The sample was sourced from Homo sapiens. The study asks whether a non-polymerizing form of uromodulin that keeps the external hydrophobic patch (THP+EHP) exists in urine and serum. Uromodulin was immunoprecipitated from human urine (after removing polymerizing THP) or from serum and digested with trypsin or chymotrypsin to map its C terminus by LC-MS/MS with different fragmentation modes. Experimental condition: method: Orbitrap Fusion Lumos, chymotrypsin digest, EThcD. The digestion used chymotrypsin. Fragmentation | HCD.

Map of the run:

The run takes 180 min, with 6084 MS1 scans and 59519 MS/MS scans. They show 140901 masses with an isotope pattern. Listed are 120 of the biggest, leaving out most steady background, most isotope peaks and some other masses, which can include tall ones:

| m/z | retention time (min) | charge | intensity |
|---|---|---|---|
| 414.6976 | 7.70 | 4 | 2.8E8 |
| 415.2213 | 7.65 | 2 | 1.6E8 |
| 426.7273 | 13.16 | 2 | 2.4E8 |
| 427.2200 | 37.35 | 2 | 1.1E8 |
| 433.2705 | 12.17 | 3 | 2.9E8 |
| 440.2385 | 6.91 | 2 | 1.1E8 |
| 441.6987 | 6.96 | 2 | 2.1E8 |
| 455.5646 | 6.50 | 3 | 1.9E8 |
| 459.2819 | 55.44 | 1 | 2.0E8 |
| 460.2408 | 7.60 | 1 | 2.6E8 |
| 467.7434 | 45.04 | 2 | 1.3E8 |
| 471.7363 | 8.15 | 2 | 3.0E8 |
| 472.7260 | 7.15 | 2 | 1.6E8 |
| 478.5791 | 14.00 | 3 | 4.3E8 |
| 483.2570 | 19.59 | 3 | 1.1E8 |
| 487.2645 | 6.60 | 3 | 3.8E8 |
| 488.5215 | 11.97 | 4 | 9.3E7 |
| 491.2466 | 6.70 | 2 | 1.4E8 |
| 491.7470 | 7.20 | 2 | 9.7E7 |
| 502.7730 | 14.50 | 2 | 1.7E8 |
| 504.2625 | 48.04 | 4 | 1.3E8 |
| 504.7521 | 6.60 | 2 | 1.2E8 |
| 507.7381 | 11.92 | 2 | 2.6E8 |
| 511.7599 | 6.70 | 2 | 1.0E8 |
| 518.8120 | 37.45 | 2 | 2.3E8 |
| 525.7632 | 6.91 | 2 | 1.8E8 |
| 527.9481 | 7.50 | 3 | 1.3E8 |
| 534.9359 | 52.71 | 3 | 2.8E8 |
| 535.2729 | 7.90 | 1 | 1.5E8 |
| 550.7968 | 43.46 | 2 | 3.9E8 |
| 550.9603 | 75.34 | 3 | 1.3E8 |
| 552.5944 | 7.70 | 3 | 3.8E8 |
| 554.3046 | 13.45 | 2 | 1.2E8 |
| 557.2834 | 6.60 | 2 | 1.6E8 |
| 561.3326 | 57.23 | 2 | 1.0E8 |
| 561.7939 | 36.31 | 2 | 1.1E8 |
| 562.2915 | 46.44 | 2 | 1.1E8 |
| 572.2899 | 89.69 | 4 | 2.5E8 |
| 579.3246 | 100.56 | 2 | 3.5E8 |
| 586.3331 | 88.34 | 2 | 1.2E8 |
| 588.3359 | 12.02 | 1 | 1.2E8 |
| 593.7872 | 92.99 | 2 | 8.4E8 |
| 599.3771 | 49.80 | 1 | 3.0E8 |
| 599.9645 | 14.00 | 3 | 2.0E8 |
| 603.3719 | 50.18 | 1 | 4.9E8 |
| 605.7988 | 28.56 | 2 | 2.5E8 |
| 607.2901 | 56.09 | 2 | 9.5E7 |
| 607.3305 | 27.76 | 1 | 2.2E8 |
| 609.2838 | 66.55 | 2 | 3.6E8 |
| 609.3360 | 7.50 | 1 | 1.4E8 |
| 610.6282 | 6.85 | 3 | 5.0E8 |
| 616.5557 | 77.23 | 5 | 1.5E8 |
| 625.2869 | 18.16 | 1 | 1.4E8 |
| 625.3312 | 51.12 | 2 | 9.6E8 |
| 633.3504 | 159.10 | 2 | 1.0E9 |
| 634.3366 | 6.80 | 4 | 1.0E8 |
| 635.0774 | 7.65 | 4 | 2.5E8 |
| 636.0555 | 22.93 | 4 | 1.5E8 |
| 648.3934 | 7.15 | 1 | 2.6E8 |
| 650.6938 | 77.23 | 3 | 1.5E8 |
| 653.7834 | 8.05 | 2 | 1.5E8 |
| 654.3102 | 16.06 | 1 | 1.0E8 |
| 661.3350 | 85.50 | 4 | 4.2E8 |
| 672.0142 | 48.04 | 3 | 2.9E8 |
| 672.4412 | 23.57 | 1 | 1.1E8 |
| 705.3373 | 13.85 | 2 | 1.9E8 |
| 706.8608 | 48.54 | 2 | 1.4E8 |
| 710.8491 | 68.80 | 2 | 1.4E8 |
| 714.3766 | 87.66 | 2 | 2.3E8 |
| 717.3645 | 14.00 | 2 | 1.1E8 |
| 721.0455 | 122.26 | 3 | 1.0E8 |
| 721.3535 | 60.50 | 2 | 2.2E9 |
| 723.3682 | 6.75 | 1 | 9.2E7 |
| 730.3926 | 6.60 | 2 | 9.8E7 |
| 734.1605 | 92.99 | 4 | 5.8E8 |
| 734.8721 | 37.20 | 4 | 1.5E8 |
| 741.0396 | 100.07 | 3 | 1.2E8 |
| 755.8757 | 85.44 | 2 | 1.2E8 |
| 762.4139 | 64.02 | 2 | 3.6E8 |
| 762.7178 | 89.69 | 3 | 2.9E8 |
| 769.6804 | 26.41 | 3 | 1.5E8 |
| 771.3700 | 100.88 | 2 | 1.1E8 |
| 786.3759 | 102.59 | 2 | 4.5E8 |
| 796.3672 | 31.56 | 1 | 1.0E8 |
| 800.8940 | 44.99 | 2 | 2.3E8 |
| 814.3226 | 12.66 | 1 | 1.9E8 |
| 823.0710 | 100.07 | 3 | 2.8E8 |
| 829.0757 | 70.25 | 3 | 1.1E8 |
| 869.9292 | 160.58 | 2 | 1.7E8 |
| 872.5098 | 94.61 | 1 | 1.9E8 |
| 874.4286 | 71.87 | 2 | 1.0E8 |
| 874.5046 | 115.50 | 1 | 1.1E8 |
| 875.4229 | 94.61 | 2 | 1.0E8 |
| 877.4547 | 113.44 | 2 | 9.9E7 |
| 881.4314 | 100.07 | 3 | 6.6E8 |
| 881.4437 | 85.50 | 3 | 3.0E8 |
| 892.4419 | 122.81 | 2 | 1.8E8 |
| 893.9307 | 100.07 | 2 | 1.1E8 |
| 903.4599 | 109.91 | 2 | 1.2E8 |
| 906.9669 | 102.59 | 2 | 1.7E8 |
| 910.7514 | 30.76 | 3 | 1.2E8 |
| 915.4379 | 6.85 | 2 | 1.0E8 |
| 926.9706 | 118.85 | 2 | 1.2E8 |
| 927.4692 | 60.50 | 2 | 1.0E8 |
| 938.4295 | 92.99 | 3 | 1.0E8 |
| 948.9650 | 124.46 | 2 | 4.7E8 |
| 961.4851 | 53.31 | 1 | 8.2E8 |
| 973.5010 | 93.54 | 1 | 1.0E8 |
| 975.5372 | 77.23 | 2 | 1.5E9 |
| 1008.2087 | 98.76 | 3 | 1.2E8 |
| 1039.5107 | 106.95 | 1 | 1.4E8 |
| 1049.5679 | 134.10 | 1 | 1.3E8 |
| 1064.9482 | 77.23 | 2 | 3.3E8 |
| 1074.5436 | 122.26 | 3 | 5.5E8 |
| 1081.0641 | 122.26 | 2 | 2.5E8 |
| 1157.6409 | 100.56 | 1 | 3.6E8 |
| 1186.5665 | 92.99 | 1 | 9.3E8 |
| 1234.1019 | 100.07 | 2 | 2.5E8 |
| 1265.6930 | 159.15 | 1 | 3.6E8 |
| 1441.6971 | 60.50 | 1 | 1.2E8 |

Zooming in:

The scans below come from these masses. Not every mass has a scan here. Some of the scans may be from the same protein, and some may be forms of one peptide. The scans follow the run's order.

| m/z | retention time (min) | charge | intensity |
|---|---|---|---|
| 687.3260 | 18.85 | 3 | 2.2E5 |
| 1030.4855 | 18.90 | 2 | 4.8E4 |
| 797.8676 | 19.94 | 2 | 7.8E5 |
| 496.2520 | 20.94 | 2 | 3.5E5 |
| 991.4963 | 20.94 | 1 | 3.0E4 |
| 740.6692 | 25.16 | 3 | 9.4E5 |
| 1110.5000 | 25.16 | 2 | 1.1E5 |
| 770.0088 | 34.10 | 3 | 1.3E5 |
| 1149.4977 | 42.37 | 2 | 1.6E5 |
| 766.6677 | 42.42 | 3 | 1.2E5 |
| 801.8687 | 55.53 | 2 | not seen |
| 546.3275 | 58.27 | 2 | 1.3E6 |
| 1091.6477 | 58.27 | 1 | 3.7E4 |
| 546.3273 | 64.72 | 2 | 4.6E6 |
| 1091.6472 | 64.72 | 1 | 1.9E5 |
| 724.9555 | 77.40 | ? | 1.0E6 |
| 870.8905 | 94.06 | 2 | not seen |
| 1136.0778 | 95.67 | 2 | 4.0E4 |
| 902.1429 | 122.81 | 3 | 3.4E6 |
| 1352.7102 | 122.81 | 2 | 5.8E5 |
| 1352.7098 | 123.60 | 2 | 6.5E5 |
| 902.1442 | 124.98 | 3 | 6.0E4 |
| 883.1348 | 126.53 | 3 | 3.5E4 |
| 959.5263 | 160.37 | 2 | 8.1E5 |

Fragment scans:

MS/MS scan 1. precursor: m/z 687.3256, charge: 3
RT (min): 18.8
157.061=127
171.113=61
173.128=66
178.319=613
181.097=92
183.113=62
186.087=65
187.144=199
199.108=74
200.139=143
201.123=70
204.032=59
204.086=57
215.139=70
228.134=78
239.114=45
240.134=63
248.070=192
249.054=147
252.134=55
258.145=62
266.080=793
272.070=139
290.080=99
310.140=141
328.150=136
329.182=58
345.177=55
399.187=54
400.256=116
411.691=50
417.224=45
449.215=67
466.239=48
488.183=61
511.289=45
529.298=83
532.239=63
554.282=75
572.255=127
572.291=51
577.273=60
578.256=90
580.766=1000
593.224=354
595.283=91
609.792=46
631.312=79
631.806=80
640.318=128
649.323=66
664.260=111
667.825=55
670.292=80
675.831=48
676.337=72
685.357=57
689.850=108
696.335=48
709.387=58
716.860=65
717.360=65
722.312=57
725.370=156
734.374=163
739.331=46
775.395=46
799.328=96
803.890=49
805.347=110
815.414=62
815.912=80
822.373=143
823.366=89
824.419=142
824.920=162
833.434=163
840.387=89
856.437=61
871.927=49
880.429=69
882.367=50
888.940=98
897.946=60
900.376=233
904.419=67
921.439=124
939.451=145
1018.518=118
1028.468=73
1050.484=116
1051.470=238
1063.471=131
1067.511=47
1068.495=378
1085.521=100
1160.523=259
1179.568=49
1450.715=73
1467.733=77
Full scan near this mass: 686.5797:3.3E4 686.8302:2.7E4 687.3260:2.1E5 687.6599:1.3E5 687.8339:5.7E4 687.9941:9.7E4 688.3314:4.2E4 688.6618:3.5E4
Best hit: QVTHEGSTVEKTVAPTEC[Carbamidomethyl]S 0.99
Annotation:
- 266.080: y2
- 1068.495: b10
- 593.224: y5
- 1051.470: b10-NH3
- 248.070: y2-H2O
- 734.374: b14++
- 824.920: b16-NH3++
- 725.370: b14-H2O++
- 939.451: b9
- 822.373: b8-H2O
- 200.139: a2
- 824.419: b16-H2O++
- 310.140: internal-PTE-H2O
- 272.070: internal-EC[Carbamidomethyl]-H2O
- 328.150: internal-PTE
- 640.318: b12-H2O++
- 921.439: b9-H2O
- 400.256: internal-KTVA
- 1050.484: b10-H2O
- 664.260: y6
- 689.850: b13-H2O++
- 290.080: internal-EC[Carbamidomethyl]
- 888.940: b17-H2O++
- 181.097: internal-PT-H2O
- 595.283: b5
- 578.256: b5-NH3
- 840.387: b8
- 228.134: b2
- 1467.733: b14
- 199.108: internal-PT
- 1450.715: b14-NH3
- 201.123: internal-VT
- 449.215: b4-NH3
- 173.128: internal-VT-CO
- 649.323: b12++
- 240.134: internal-EK-H2O
- 258.145: internal-EK
- 183.113: internal-VT-H2O
- 488.183: internal-PTEC[Carbamidomethyl]
- 171.113: internal-VA
- 897.946: b17++
- 577.273: b5-H2O
- 329.182: b3
- 722.312: b7-NH3
- 345.177: internal-GSTV
- 399.187: internal-APTE
- 411.691: b8-H2O++
- 1179.568: b11-NH3
- 466.239: b4
- 739.331: b7
- 239.114: internal-TH

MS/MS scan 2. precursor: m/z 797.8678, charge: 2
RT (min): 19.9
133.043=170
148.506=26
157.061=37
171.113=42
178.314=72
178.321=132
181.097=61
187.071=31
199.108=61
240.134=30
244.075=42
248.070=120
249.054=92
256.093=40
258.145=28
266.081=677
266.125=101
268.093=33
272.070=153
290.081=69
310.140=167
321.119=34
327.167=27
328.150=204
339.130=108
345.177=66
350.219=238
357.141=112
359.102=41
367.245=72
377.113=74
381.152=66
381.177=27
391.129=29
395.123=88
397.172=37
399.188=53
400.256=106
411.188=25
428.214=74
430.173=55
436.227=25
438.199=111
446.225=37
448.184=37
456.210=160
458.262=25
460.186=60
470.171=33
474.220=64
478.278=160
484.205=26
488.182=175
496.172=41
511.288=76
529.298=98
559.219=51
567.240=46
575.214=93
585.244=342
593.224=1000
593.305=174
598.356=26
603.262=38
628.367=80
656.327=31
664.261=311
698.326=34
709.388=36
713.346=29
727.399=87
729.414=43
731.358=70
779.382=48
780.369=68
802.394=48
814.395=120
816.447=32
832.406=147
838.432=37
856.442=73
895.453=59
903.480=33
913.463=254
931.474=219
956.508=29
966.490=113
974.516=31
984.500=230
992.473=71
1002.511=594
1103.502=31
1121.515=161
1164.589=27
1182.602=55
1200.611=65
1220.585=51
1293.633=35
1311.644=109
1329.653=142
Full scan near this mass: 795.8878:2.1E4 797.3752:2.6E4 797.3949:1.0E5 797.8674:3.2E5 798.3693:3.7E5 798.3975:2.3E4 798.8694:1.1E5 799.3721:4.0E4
Compared with scan 1, this peptide measures about 465.23 Da lighter. The peaks in common include that scan's y2, y5 and y6. Moved by the same mass: scan 1's b9 to 474.220 (b5 here), b10 to 603.262 (b6 here), b14 to 1002.511 (b10 here).
Best hit: EGSTVEKTVAPTEC[Carbamidomethyl]S 0.99
Annotation:
- 593.224: y5
- 266.081: y2
- 1002.511: b10
- 664.261: y6
- 913.463: b9-H2O
- 984.500: b10-H2O
- 931.474: b9
- 328.150: internal-PTE
- 488.182: internal-PTEC[Carbamidomethyl]
- 133.043: imm. C(cam)
- 310.140: internal-PTE-H2O
- 1121.515: y10
- 456.210: b5-H2O
- 272.070: internal-EC[Carbamidomethyl]-H2O
- 832.406: b8
- 1329.653: b13
- 248.070: y2-H2O
- 814.395: b8-H2O
- 357.141: b4-H2O
- 1311.644: b13-H2O
- 400.256: internal-KTVA
- 575.214: y5-H2O
- 395.123: y3
- 377.113: y3-H2O
- 992.473: y9
- 731.358: b7
- 290.081: internal-EC[Carbamidomethyl]
- 345.177: internal-GSTV
- 1200.611: b12
- 474.220: b5
- 199.108: internal-PT
- 181.097: internal-PT-H2O
- 1182.602: b12-H2O
- 399.188: internal-APTE
- 1220.585: y11
- 171.113: internal-VA
- 496.172: y4
- 256.093: b3-H2O
- 603.262: b6
- 446.225: a5
- 903.480: a9
- 187.071: b2
- 974.516: a10
- 1103.502: y10-H2O
- 656.327: b13-H2O++
- 240.134: internal-EK-H2O
- 713.346: b7-H2O
- 391.129: internal-TEC[Carbamidomethyl]
- 258.145: internal-EK
- 458.262: internal-TVEK

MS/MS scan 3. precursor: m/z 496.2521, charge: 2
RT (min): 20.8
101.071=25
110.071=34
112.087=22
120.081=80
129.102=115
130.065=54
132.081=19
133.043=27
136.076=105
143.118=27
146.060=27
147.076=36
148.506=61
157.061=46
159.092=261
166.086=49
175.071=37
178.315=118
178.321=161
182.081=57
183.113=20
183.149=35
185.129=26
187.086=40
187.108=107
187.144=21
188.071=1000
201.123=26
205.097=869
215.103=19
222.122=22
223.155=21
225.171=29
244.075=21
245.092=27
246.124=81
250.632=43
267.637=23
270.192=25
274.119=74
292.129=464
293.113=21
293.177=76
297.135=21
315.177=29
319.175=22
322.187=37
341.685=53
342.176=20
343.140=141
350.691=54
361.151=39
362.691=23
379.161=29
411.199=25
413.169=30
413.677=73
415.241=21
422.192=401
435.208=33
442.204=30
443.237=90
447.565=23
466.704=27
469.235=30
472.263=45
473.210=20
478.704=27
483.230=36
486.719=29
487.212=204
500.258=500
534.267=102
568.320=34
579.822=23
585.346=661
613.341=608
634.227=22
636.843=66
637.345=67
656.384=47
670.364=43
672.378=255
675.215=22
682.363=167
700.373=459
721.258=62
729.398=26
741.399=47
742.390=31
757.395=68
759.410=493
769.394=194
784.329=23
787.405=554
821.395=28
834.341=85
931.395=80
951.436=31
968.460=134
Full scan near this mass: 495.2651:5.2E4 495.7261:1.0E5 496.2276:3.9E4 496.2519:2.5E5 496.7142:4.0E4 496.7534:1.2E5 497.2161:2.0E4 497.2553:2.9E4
Best hit: RASQGISSW 0.99
Annotation:
- 205.097: y1
- 585.346: a6
- 613.341: b6
- 787.405: b8
- 500.258: b5
- 759.410: a8
- 292.129: y2
- 700.373: b7
- 159.092: imm. W
- 672.378: a7
- 769.394: b8-H2O
- 682.363: b7-H2O
- 443.237: b4
- 274.119: y2-H2O
- 350.691: b7++
- 341.685: b7-H2O++
- 157.061: internal-SS-H2O
- 472.263: a5
- 250.632: b5++
- 187.086: y1-H2O
- 361.151: y3-H2O
- 175.071: internal-SS
- 147.076: internal-SS-CO
- 483.230: b5-NH3
- 379.161: y3
- 315.177: b3
- 201.123: internal-IS
- 101.071: imm. Q
- 222.122: b4++
- 112.087: imm. R-NH3
- 415.241: a4
- 183.113: internal-IS-H2O
- 342.176: b7-NH3++

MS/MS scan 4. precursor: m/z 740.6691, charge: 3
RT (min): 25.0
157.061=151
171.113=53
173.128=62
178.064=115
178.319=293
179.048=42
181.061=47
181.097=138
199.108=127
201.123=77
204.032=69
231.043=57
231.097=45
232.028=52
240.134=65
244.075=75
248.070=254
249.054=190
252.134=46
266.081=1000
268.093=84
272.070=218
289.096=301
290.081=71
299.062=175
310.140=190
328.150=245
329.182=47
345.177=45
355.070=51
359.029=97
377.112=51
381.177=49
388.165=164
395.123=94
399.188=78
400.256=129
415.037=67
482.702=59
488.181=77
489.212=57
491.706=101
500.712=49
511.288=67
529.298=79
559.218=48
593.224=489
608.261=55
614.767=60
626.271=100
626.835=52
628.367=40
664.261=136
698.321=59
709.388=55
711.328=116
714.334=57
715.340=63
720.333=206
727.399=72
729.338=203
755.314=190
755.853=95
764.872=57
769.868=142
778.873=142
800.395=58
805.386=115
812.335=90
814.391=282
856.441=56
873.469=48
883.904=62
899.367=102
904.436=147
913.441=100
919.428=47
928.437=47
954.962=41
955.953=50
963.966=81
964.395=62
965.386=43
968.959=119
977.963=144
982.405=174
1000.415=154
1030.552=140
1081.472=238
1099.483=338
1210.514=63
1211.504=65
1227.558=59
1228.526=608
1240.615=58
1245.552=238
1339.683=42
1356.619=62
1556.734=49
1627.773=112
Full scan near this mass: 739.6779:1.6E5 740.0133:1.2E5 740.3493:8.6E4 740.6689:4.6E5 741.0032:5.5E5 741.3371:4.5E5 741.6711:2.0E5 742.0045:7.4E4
Relative to scan 1, the neutral mass is about 160.03 Da heavier. Recurring here: that scan's y2, y5 and y6. Moved by the same mass: scan 1's b2 to 388.165 (b3 here), b3 to 489.212 (b4 here), b4 to 626.271 (b5 here), b5 to 755.314 (b6 here), b7 to 899.367 (b8 here).
Best hit: C[Carbamidomethyl]QVTHEGSTVEKTVAPTEC[Carbamidomethyl]S 0.99
Annotation:
- 266.081: y2
- 1228.526: b11
- 593.224: y5
- 1099.483: b10
- 289.096: b2
- 814.391: b15++
- 248.070: y2-H2O
- 328.150: internal-PTE
- 1081.472: b10-H2O
- 272.070: b2-NH3
- 720.333: b13-H2O++
- 729.338: b13++
- 310.140: internal-PTE-H2O
- 755.314: b6
- 982.405: b9-H2O
- 388.165: b3
- 1000.415: b9
- 904.436: b17-H2O++
- 977.963: b18++
- 769.868: b14-H2O++
- 778.873: b14++
- 181.097: internal-PT-H2O
- 664.261: y6
- 400.256: internal-KTVA
- 199.108: internal-PT
- 968.959: b18-H2O++
- 805.386: b15-H2O++
- 1627.773: b15
- 899.367: b8
- 491.706: b9-H2O++
- 913.441: b17++
- 626.271: b5
- 395.123: y3
- 812.335: b7
- 399.188: internal-APTE
- 488.181: internal-PTEC[Carbamidomethyl]
- 201.123: internal-VT
- 290.081: internal-EC[Carbamidomethyl]
- 1211.504: b11-NH3
- 1210.514: b11-H2O
- 1356.619: b12
- 173.128: internal-VT-CO
- 614.767: b11++
- 489.212: b4
- 608.261: b5-H2O
- 171.113: internal-VA
- 377.112: y3-H2O
- 500.712: b9++
- 1556.734: b14
- 329.182: internal-QVT
- 345.177: internal-GSTV
- 231.097: internal-TE

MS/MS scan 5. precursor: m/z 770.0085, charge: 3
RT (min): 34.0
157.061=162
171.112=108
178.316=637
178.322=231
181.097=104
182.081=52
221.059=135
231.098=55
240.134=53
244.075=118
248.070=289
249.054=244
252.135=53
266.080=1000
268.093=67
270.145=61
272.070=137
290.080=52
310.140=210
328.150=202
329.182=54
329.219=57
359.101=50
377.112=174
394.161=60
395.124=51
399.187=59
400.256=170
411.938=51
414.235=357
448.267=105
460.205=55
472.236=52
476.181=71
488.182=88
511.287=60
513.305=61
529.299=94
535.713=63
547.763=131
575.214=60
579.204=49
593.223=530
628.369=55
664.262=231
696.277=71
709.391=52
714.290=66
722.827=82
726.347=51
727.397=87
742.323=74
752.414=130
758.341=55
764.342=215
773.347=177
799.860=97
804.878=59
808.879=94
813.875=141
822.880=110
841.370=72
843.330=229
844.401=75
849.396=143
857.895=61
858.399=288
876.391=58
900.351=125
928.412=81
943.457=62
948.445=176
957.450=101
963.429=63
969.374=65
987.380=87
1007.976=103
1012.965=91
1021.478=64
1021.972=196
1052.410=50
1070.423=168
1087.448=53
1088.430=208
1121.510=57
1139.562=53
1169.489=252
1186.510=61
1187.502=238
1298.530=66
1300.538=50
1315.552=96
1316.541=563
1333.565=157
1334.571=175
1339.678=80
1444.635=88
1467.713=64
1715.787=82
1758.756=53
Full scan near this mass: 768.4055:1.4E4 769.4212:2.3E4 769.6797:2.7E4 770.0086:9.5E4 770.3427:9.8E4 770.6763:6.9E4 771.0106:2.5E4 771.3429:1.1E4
Compared with scan 4, the neutral mass is about 88.02 Da heavier. Recurring here: scan 4's y2, y3, y5 and y6. Shifted by that mass: that scan's b2 to 377.112 (b3 here), b3 to 476.181 (b4 here), b5 to 714.290 (b6 here), b6 to 843.330 (b7 here), b7 to 900.351 (b8 here).
Best hit: SC[Carbamidomethyl]Q[Deamidated]VTHEGSTVEKTVAPTEC[Carbamidomethyl]S 0.90
Annotation:
- 266.080: y2
- 1316.541: b12
- 593.223: y5
- 248.070: b2
- 858.399: b16++
- 1169.489: b11-H2O
- 1187.502: b11
- 664.262: y6
- 843.330: b7
- 310.140: internal-PTE-H2O
- 1088.430: b10
- 328.150: internal-PTE
- 1021.972: b19++
- 773.347: b14++
- 948.445: b18-H2O++
- 377.112: b3
- 400.256: internal-KTVA
- 1070.423: b10-H2O
- 849.396: b16-H2O++
- 813.875: b15-H2O++
- 900.351: b8
- 822.880: b15++
- 171.112: internal-VA
- 957.450: b18++
- 1012.965: b19-H2O++
- 1444.635: b13
- 488.182: internal-PTEC[Carbamidomethyl]
- 987.380: b9
- 722.827: b13++
- 1715.787: b16
- 476.181: b4
- 696.277: b6-H2O
- 1298.530: b12-H2O
- 714.290: b6
- 969.374: b9-H2O
- 535.713: b10-H2O++
- 270.145: internal-APT
- 575.214: y5-H2O
- 399.187: internal-APTE
- 329.219: internal-KTV
- 1121.510: y10
- 231.098: internal-TE
- 252.135: internal-APT-H2O
- 290.080: internal-C[Carbamidomethyl]Q[Deamidated]
- 395.124: y3
- 359.101: b3-H2O

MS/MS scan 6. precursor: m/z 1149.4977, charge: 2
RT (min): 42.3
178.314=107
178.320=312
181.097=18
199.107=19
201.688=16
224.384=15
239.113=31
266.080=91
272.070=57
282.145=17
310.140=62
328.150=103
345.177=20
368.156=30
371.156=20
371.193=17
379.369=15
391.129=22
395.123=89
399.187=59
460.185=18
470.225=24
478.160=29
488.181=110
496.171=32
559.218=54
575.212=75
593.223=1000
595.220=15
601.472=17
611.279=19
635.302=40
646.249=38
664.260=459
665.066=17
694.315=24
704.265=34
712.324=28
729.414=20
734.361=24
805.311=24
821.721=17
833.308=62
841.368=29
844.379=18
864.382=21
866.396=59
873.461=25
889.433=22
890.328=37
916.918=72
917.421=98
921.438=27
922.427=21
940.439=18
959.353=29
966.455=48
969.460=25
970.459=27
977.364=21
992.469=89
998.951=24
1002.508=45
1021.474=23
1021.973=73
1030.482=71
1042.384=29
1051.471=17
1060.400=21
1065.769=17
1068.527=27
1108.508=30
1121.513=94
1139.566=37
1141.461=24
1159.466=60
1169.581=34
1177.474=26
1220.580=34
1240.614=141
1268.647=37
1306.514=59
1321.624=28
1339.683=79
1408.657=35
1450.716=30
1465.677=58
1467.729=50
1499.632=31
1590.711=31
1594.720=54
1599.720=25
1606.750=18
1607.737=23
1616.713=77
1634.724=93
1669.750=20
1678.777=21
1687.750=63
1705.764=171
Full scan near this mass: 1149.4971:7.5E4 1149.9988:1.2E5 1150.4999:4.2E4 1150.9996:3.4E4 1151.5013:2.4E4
Relative to scan 5, this peptide measures about 10.02 Da lighter. Recurring here: scan 5's y2, y3, y5, y6 and y10. Shifted by that mass: scan 5's b6 to 704.265, b7 to 833.308, b8 to 890.328, b9 to 977.364, b11 to 1177.474.
Best hit: SC[Trioxidation]QVTHEGSTVEKTVAPTEC[Carbamidomethyl]S 0.90
Annotation:
- 593.223: y5
- 664.260: y6
- 1705.764: b16
- 488.181: internal-PTEC[Carbamidomethyl]
- 328.150: internal-PTE
- 917.421: y17++ iso1
- 1121.513: y10
- 1634.724: b15
- 266.080: y2
- 395.123: y3
- 992.469: y9
- 1616.713: b15-H2O
- 575.212: y5-H2O
- 1021.973: y19-NH3++
- 916.918: y17++
- 1030.482: y19++
- 1687.750: b16-H2O
- 833.308: b7
- 310.140: internal-PTE-H2O
- 1159.466: b11-H2O
- 866.396: y16++
- 399.187: internal-APTE
- 1306.514: b12
- 1465.677: y14
- 1594.720: y15
- 966.455: y18++
- 646.249: y6-H2O
- 890.328: b8
- 1408.657: y13
- 1220.580: y11
- 704.265: b6
- 496.171: y4
- 239.113: internal-TH
- 368.156: internal-THE
- 959.353: b9-H2O
- 478.160: y4-H2O
- 1321.624: y12
- 1177.474: b11
- 805.311: a7
- 1021.474: y19-H2O++
- 391.129: internal-TEC[Carbamidomethyl]
- 1060.400: b10-H2O
- 864.382: y8
- 977.364: b9
- 345.177: internal-GSTV
- 199.107: internal-PT
- 181.097: internal-PT-H2O
- 844.379: b16-H2O++

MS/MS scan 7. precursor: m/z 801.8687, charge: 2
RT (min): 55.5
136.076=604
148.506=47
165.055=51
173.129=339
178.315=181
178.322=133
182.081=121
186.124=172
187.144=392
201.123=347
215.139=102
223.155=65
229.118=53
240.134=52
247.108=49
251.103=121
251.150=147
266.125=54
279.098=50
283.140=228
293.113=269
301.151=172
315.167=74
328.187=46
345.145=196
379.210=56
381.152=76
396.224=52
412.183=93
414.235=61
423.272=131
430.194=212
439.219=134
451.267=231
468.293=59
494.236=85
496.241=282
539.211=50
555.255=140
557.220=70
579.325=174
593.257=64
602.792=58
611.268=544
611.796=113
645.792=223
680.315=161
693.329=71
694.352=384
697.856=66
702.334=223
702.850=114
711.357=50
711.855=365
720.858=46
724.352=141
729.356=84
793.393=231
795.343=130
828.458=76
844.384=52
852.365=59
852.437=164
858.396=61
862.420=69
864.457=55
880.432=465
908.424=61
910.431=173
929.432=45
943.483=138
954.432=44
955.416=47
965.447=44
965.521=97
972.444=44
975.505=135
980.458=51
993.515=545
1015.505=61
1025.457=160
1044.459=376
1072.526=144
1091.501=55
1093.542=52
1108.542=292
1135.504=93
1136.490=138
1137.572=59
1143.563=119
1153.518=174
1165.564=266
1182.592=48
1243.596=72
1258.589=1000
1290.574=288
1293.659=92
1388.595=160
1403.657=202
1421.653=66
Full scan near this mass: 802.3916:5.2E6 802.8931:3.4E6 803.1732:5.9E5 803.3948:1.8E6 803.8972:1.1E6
Best hit: TISRIEAGDEADYY 0.99
Annotation:
- 1258.589: b12
- 136.076: imm. Y
- 187.144: a2
- 345.145: y2
- 1388.595: y12
- 1072.526: b10
- 943.483: b9
- 182.081: y1
- 1143.563: b11
- 215.139: b2
- 828.458: b8
- 1421.653: b13

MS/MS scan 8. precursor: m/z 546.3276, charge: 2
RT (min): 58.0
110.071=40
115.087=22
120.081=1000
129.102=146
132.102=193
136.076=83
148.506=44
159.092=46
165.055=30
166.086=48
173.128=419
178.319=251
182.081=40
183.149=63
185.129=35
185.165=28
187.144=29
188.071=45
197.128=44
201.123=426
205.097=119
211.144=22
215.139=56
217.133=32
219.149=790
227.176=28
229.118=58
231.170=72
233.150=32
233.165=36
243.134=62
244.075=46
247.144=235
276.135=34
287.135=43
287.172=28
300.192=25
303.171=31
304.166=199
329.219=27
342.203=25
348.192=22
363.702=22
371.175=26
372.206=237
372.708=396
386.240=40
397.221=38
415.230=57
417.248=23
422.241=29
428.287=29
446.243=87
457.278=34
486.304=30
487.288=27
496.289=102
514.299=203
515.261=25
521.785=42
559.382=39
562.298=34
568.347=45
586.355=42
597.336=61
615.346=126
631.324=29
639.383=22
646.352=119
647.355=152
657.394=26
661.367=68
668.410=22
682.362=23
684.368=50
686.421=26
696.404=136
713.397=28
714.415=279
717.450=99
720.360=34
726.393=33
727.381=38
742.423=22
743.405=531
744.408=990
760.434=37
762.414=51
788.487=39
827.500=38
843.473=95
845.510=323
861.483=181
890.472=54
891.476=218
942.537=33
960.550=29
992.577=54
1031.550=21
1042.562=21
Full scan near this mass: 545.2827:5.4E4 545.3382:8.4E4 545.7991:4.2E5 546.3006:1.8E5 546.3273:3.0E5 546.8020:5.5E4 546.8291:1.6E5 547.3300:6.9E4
Best hit: VFGGGTKLTVL 0.99
Annotation:
- 120.081: imm. F
- 219.149: a2
- 743.405: b8-NH3
- 201.123: internal-TV
- 173.128: internal-TV-CO
- 845.510: y9
- 372.206: b8-NH3++
- 247.144: b2
- 304.166: b3
- 132.102: y1
- 861.483: b9
- 647.355: b7
- 205.097: internal-FG
- 843.473: b9-H2O
- 231.170: y2
- 215.139: internal-LT
- 992.577: y10
- 197.128: internal-LT-H2O
- 788.487: y8
- 827.500: y9-H2O
- 760.434: b8
- 942.537: b10-H2O
- 187.144: internal-LT-CO
- 960.550: b10
- 422.241: b9-H2O++
- 287.172: internal-GTK
- 742.423: b8-H2O

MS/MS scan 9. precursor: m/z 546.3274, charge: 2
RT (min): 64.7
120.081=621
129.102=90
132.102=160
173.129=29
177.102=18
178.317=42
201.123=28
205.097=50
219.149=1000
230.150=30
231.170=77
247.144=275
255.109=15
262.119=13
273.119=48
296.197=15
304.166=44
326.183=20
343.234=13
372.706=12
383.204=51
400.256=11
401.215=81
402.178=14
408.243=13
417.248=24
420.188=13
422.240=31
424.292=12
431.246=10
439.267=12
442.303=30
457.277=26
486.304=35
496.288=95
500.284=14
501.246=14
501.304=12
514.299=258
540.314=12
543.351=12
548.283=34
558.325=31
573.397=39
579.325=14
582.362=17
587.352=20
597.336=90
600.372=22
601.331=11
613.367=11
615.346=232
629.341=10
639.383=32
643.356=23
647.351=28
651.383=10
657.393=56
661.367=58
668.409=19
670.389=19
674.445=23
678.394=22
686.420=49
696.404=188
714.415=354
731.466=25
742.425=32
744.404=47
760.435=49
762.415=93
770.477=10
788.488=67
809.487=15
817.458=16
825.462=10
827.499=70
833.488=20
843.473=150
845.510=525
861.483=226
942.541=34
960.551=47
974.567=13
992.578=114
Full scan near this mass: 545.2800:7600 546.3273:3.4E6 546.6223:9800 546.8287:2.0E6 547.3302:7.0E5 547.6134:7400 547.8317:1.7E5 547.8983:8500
The same precursor as scan 8, but 7 min later. Shared peaks include that scan's b8, b9, b10, y1, y2, y8, y9 and y10.
Best hit: VFGGGTKLTVL 0.99
Annotation:
- 219.149: a2
- 120.081: imm. F
- 845.510: y9
- 247.144: b2
- 861.483: b9
- 132.102: y1
- 843.473: b9-H2O
- 992.578: y10
- 231.170: y2
- 827.499: y9-H2O
- 788.488: y8
- 205.097: internal-FG
- 760.435: b8
- 273.119: internal-GGGT
- 960.551: b10
- 304.166: b3
- 573.397: y5
- 942.541: b10-H2O
- 742.425: b8-H2O
- 422.240: b9-H2O++
- 230.150: internal-TK
- 442.303: internal-KLTV
- 173.129: internal-TV-CO
- 201.123: internal-TV
- 647.351: b7
- 731.466: y7
- 674.445: y6
- 833.488: a9
- 177.102: internal-FG-CO
- 501.246: b6-H2O
- 262.119: internal-FGG
- 343.234: internal-TKL
- 974.567: y10-H2O
- 400.256: internal-GTKL
- 431.246: b9++
- 770.477: y8-H2O
- 629.341: b7-H2O

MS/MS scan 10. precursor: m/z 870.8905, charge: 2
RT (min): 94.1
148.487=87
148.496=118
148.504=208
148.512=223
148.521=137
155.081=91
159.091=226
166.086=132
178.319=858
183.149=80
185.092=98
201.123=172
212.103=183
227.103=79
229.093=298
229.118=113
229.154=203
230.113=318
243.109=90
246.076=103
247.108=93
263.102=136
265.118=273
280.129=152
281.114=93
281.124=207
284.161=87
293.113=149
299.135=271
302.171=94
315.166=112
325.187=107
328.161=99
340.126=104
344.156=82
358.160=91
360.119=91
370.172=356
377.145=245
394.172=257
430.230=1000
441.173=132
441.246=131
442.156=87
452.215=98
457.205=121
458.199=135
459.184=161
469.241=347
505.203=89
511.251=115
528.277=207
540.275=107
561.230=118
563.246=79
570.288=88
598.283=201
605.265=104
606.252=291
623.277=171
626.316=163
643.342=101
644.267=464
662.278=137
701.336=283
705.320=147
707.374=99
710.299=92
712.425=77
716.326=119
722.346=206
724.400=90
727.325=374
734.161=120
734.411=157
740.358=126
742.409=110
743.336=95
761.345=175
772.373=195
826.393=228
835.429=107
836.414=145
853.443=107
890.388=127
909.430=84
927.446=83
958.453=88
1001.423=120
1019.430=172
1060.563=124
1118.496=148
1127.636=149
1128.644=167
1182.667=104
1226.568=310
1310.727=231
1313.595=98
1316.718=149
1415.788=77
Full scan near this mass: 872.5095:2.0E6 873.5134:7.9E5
Best hit: EYPSNAVEEVTQNNF 0.99
Annotation:
- 644.267: b6-H2O
- 370.172: internal-PSNA
- 469.241: internal-PSNAV
- 606.252: y5-NH3
- 265.118: a2
- 299.135: internal-PSN
- 394.172: y3
- 377.145: y3-NH3
- 281.124: internal-PSN-H2O
- 722.346: y6
- 598.283: internal-PSNAVE
- 761.345: b7
- 1019.430: b9
- 623.277: y5
- 459.184: b4-H2O
- 280.129: y2
- 293.113: b2
- 1118.496: b10
- 705.320: y6-NH3
- 662.278: b6
- 263.102: y2-NH3
- 458.199: internal-TQNN
- 166.086: y1
- 890.388: b8
- 1001.423: b9-H2O
- 605.265: y5-H2O
- 743.336: b7-H2O
- 358.160: internal-VEE
- 505.203: y4-NH3
- 344.156: internal-TQN

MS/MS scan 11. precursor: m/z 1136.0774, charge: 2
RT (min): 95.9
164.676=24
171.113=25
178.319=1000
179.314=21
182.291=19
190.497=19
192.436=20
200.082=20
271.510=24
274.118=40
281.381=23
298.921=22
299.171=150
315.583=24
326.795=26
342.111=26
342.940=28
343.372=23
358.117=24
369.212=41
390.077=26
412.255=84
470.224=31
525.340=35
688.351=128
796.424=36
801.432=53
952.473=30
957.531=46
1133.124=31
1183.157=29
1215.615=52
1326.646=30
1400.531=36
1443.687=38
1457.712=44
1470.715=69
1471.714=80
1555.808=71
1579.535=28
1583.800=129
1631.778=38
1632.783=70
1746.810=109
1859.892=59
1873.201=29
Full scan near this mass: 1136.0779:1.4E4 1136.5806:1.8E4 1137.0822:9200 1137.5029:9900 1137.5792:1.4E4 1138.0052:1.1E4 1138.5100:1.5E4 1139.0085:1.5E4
Best hit: AVQLLDSSNQEERLPEGSVSL 0.99
Annotation:
- 299.171: b3
- 1583.800: b14
- 688.351: y7
- 1746.810: y16
- 412.255: b4
- 1471.714: b13 iso1
- 1555.808: a14
- 1632.783: y15 iso1
- 1470.715: b13
- 1859.892: y17
- 801.432: y8
- 1215.615: y11
- 957.531: y9
- 1457.712: y13
- 1631.778: y15
- 796.424: b8-H2O
- 525.340: b5
- 470.224: internal-PEGSV
- 1326.646: y12-NH3
- 171.113: b2

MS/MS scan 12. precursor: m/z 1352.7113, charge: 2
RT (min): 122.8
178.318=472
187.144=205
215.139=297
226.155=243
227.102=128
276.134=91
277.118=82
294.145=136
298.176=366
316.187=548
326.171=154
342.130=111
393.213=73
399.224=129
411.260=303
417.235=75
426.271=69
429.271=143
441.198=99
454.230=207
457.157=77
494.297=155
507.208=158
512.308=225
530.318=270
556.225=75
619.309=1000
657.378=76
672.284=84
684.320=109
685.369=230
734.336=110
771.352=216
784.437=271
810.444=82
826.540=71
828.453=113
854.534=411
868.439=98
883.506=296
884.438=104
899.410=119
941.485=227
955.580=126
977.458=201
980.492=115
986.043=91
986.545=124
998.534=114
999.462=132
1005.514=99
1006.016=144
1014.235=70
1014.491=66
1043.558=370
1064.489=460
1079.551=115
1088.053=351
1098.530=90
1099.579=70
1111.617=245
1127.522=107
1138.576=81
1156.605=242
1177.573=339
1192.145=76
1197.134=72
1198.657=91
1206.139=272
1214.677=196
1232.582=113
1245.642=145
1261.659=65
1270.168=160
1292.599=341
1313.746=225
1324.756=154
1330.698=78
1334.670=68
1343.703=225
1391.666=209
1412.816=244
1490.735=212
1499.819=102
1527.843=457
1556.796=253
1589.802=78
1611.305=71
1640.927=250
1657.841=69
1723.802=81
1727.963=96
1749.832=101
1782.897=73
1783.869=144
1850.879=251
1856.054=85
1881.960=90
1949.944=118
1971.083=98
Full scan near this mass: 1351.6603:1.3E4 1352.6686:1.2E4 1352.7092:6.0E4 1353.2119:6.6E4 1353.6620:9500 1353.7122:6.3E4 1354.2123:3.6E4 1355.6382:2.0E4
Best hit: TITLTPKVTC[Carbamidomethyl]VVVDISKDDPEVQF 0.99
Annotation:
- 619.309: y5
- 316.187: b3
- 1064.489: y9
- 1527.843: b14
- 854.534: b8
- 1043.558: b19++
- 298.176: b3-H2O
- 1088.053: y19++
- 1292.599: y11
- 1177.573: y10
- 411.260: b4-H2O
- 215.139: b2
- 1206.139: b22++
- 530.318: b5
- 1850.879: y16
- 1640.927: b15
- 1412.816: b13
- 226.155: internal-PK
- 1156.605: b21++
- 685.369: internal-PKVTC[Carbamidomethyl]V
- 1313.746: b12
- 512.308: b5-H2O
- 1343.703: prec-H2O++
- 1490.735: y13
- 1391.666: y12
- 454.230: internal-PEVQ
- 187.144: a2
- 977.458: y8
- 1214.677: b11
- 1270.168: b23++
- 326.171: internal-PEV
- 1245.642: y22++
- 429.271: b4
- 294.145: y2
- 227.102: internal-PE
- 955.580: b9
- 986.545: b18++ iso1
- 1949.944: y17
- 342.130: internal-DPE
- 734.336: y6
- 1749.832: y15
- 441.198: internal-DPEV
- 1971.083: b18
- 1727.963: b16
- 276.134: y2-H2O
- 986.043: b18++
- 1856.054: b17
- 277.118: y2-NH3
- 1138.576: y20++
- 1589.802: y14
- 457.157: internal-DDPE
- 657.378: b12++
- 393.213: y3
- 1197.134: b22-H2O++
- 826.540: a8
- 426.271: internal-TPKV
- 1261.659: b23-NH3++

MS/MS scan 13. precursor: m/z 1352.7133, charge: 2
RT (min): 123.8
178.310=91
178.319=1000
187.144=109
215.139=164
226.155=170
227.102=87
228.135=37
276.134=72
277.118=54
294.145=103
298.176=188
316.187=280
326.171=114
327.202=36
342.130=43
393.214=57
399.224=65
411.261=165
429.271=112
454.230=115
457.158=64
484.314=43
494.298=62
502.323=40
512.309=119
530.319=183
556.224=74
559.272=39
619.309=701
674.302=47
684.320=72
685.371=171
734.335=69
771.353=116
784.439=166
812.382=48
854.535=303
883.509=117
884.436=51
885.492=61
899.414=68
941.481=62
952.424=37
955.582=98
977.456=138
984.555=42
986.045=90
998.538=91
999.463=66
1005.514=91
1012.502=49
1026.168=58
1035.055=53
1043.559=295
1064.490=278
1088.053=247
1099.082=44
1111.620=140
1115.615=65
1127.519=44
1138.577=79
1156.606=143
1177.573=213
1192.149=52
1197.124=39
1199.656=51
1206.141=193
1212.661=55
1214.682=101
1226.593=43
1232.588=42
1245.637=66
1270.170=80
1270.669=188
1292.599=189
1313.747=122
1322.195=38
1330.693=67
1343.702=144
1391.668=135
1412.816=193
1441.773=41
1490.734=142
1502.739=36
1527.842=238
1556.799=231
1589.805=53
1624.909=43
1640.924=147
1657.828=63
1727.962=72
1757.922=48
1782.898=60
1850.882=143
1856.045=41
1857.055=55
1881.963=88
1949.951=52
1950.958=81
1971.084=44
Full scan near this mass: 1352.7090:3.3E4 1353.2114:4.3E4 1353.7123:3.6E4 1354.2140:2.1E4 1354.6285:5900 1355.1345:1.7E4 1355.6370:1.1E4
The same precursor as scan 12. Recurring here: scan 12's y12, y13, y14, y16, y17, y19++, y20++ and y22++.
Best hit: TITLTPKVTC[Carbamidomethyl]VVVDISKDDPEVQF 0.99
Annotation:
- 619.309: y5
- 854.535: b8
- 1043.559: b19++
- 316.187: b3
- 1064.490: y9
- 1088.053: y19++
- 1527.842: b14
- 1177.573: y10
- 1206.141: b22++
- 1412.816: b13
- 1292.599: y11
- 1270.669: b23++ iso1
- 298.176: b3-H2O
- 530.319: b5
- 685.371: internal-PKVTC[Carbamidomethyl]V
- 226.155: internal-PK
- 411.261: b4-H2O
- 215.139: b2
- 1640.924: b15
- 1343.702: prec-H2O++
- 1156.606: b21++
- 1850.882: y16
- 1490.734: y13
- 977.456: y8
- 1391.668: y12
- 1313.747: b12
- 512.309: b5-H2O
- 454.230: internal-PEVQ
- 326.171: internal-PEV
- 429.271: b4
- 187.144: a2
- 294.145: y2
- 1214.682: b11
- 955.582: b9
- 986.045: b18++
- 227.102: internal-PE
- 1950.958: y17 iso1
- 1270.170: b23++
- 1138.577: y20++
- 276.134: y2-H2O
- 1727.962: b16
- 734.335: y6
- 1245.637: y22++
- 1115.615: b10
- 457.158: internal-DDPE
- 393.214: y3
- 1857.055: b17 iso1
- 277.118: y2-NH3
- 1035.055: b19-NH3++
- 1589.805: y14
- 1949.951: y17
- 1971.084: b18
- 342.130: internal-DPE
- 1856.045: b17
- 502.323: a5
- 1197.124: b22-H2O++
- 228.135: internal-VQ
- 327.202: internal-TPK

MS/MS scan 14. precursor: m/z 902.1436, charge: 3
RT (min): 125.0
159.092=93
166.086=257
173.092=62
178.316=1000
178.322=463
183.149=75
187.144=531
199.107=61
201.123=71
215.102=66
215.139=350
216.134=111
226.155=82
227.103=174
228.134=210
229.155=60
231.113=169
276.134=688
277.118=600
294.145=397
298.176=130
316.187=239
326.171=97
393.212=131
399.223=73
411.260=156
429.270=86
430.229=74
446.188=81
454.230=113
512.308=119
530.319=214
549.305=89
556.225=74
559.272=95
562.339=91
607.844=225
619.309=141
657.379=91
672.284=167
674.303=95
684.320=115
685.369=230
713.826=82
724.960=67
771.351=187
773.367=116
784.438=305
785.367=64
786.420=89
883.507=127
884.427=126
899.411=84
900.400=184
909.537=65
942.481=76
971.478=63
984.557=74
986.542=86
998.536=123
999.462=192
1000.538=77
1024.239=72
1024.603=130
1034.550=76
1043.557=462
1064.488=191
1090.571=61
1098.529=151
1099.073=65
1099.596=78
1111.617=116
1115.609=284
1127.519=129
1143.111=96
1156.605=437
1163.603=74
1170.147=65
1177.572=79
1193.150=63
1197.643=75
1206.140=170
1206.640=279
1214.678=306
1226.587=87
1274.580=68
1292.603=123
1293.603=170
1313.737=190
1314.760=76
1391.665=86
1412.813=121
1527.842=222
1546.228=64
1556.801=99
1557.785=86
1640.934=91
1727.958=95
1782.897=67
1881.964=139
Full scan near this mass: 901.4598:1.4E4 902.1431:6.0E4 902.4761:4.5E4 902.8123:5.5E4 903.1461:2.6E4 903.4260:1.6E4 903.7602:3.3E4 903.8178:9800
The same neutral mass as scan 12, at another charge, but 2 min later. The peaks in common include that scan's b22++, y2, y3, y5, y9, y10, y11 and y12.
Best hit: TITLTPKVTC[Carbamidomethyl]VVVDISKDDPEVQF 0.99
Annotation:
- 276.134: y2-H2O
- 277.118: y2-NH3
- 187.144: a2
- 1043.557: b19++
- 1156.605: b21++
- 294.145: y2
- 215.139: b2
- 1214.678: b11
- 1115.609: b10
- 1206.640: b22++ iso1
- 166.086: y1
- 316.187: b3
- 685.369: internal-PKVTC[Carbamidomethyl]V
- 607.844: b11++
- 1527.842: b14
- 530.319: b5
- 228.134: internal-VQ
- 1064.488: y9
- 1313.737: b12
- 227.103: internal-PE
- 1206.140: b22++
- 1293.603: y11 iso1
- 411.260: b4-H2O
- 619.309: y5
- 393.212: y3
- 298.176: b3-H2O
- 1292.603: y11
- 1412.813: b13
- 512.308: b5-H2O
- 454.230: internal-PEVQ
- 216.134: internal-SK
- 326.171: internal-PEV
- 1727.958: b16
- 1640.934: b15
- 657.379: b12++
- 549.305: b10-H2O++
- 429.270: b4
- 1391.665: y12
- 226.155: internal-PK
- 446.188: internal-SKDD
- 1177.572: y10
- 1034.550: b19-H2O++
- 1197.643: b11-NH3
- 201.123: internal-VT
- 1274.580: y11-H2O
- 215.102: internal-VD
- 199.107: internal-TP

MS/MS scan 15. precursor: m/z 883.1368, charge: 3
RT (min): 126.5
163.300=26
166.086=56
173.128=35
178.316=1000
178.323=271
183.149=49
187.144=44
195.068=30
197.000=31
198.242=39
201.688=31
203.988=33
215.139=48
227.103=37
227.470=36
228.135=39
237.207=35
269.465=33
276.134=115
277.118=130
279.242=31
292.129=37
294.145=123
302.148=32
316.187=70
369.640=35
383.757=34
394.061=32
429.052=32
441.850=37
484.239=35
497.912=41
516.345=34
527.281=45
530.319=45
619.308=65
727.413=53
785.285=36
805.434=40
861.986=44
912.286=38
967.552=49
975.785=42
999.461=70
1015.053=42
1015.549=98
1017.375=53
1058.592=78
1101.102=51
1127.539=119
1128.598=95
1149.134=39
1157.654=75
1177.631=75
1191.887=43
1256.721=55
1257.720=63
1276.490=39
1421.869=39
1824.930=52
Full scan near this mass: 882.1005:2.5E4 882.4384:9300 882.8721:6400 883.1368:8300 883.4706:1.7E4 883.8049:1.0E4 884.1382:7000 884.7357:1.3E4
Compared with scan 12, the neutral mass is about 57.02 Da lighter. The peaks in common include that scan's b2, b3, b5, y2 and y5. Moved by the same mass, divided by the ion's charge: scan 12's b11 to 1157.654, b12 to 1256.721, b19++ to 1015.053, b22++ to 1177.631.
Best hit: TITLTPKVTCVVVDISKDDPEVQF 0.90
Annotation:
- 277.118: y2-NH3
- 294.145: y2
- 276.134: y2-H2O
- 1015.549: b19++ iso1
- 1058.592: b10
- 1157.654: b11
- 1177.631: b22++
- 316.187: b3
- 619.308: y5
- 1257.720: b12 iso1
- 166.086: y1
- 1256.721: b12
- 215.139: b2
- 530.319: b5
- 187.144: a2
- 1015.053: b19++

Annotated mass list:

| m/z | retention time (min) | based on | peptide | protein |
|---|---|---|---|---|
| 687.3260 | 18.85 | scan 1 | QVTHEGSTVEKTVAPTEC[Carbamidomethyl]S | Immunoglobulin lambda-1 light chain (P0DOX8) (or a close relative) |
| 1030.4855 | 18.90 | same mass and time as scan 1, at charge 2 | QVTHEGSTVEKTVAPTEC[Carbamidomethyl]S | Immunoglobulin lambda-1 light chain (P0DOX8) (or a close relative) |
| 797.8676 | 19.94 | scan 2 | EGSTVEKTVAPTEC[Carbamidomethyl]S | Immunoglobulin lambda-1 light chain (P0DOX8) (or a close relative) |
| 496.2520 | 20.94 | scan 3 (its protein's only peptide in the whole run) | RASQGISSW | IGKV1D-12 (or a close relative) (rests on one peptide) |
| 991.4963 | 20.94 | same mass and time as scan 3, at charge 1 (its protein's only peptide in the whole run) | RASQGISSW | IGKV1D-12 (or a close relative) (rests on one peptide) |
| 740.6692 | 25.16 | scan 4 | C[Carbamidomethyl]QVTHEGSTVEKTVAPTEC[Carbamidomethyl]S | Immunoglobulin lambda-1 light chain (P0DOX8) (or a close relative) |
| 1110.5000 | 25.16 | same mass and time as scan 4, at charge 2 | C[Carbamidomethyl]QVTHEGSTVEKTVAPTEC[Carbamidomethyl]S | Immunoglobulin lambda-1 light chain (P0DOX8) (or a close relative) |
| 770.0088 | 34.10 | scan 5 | SC[Carbamidomethyl]Q[Deamidated]VTHEGSTVEKTVAPTEC[Carbamidomethyl]S | Immunoglobulin lambda-1 light chain (P0DOX8) (or a close relative) |
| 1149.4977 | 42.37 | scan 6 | SC[Trioxidation]QVTHEGSTVEKTVAPTEC[Carbamidomethyl]S | Immunoglobulin lambda-1 light chain (P0DOX8) (or a close relative) |
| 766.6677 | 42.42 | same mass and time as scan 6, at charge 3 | SC[Trioxidation]QVTHEGSTVEKTVAPTEC[Carbamidomethyl]S | Immunoglobulin lambda-1 light chain (P0DOX8) (or a close relative) |
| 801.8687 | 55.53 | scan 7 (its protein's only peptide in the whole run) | TISRIEAGDEADYY | IGLV3-12 (rests on one peptide) |
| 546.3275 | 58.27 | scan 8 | VFGGGTKLTVL | - |
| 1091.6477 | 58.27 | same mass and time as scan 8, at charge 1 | VFGGGTKLTVL | - |
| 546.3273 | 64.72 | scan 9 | VFGGGTKLTVL | - |
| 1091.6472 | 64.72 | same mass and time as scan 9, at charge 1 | VFGGGTKLTVL | - |
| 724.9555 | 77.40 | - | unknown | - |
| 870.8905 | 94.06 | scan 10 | EYPSNAVEEVTQNNF | ITIH4 |
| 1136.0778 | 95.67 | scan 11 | AVQLLDSSNQEERLPEGSVSL | ITIH4 |
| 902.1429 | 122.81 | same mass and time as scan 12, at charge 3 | TITLTPKVTC[Carbamidomethyl]VVVDISKDDPEVQF | - |
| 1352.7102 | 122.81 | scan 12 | TITLTPKVTC[Carbamidomethyl]VVVDISKDDPEVQF | - |
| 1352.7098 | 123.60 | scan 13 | TITLTPKVTC[Carbamidomethyl]VVVDISKDDPEVQF | - |
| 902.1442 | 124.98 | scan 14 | TITLTPKVTC[Carbamidomethyl]VVVDISKDDPEVQF | - |
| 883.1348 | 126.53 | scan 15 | TITLTPKVTCVVVDISKDDPEVQF | - |
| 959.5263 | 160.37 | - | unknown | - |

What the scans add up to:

- Scans 1, 2, 4, 5 and 6: 4 peptides of Immunoglobulin lambda-1 light chain (P0DOX8). These scans cover residues 196-216 of its 216 residues. Each could also come from a close relative.
- Scans 10 and 11: 2 peptides of Inter-alpha-trypsin inhibitor heavy chain H4 (ITIH4, Q14624). These scans cover residues 359-379 and 468-482 of its 930 residues.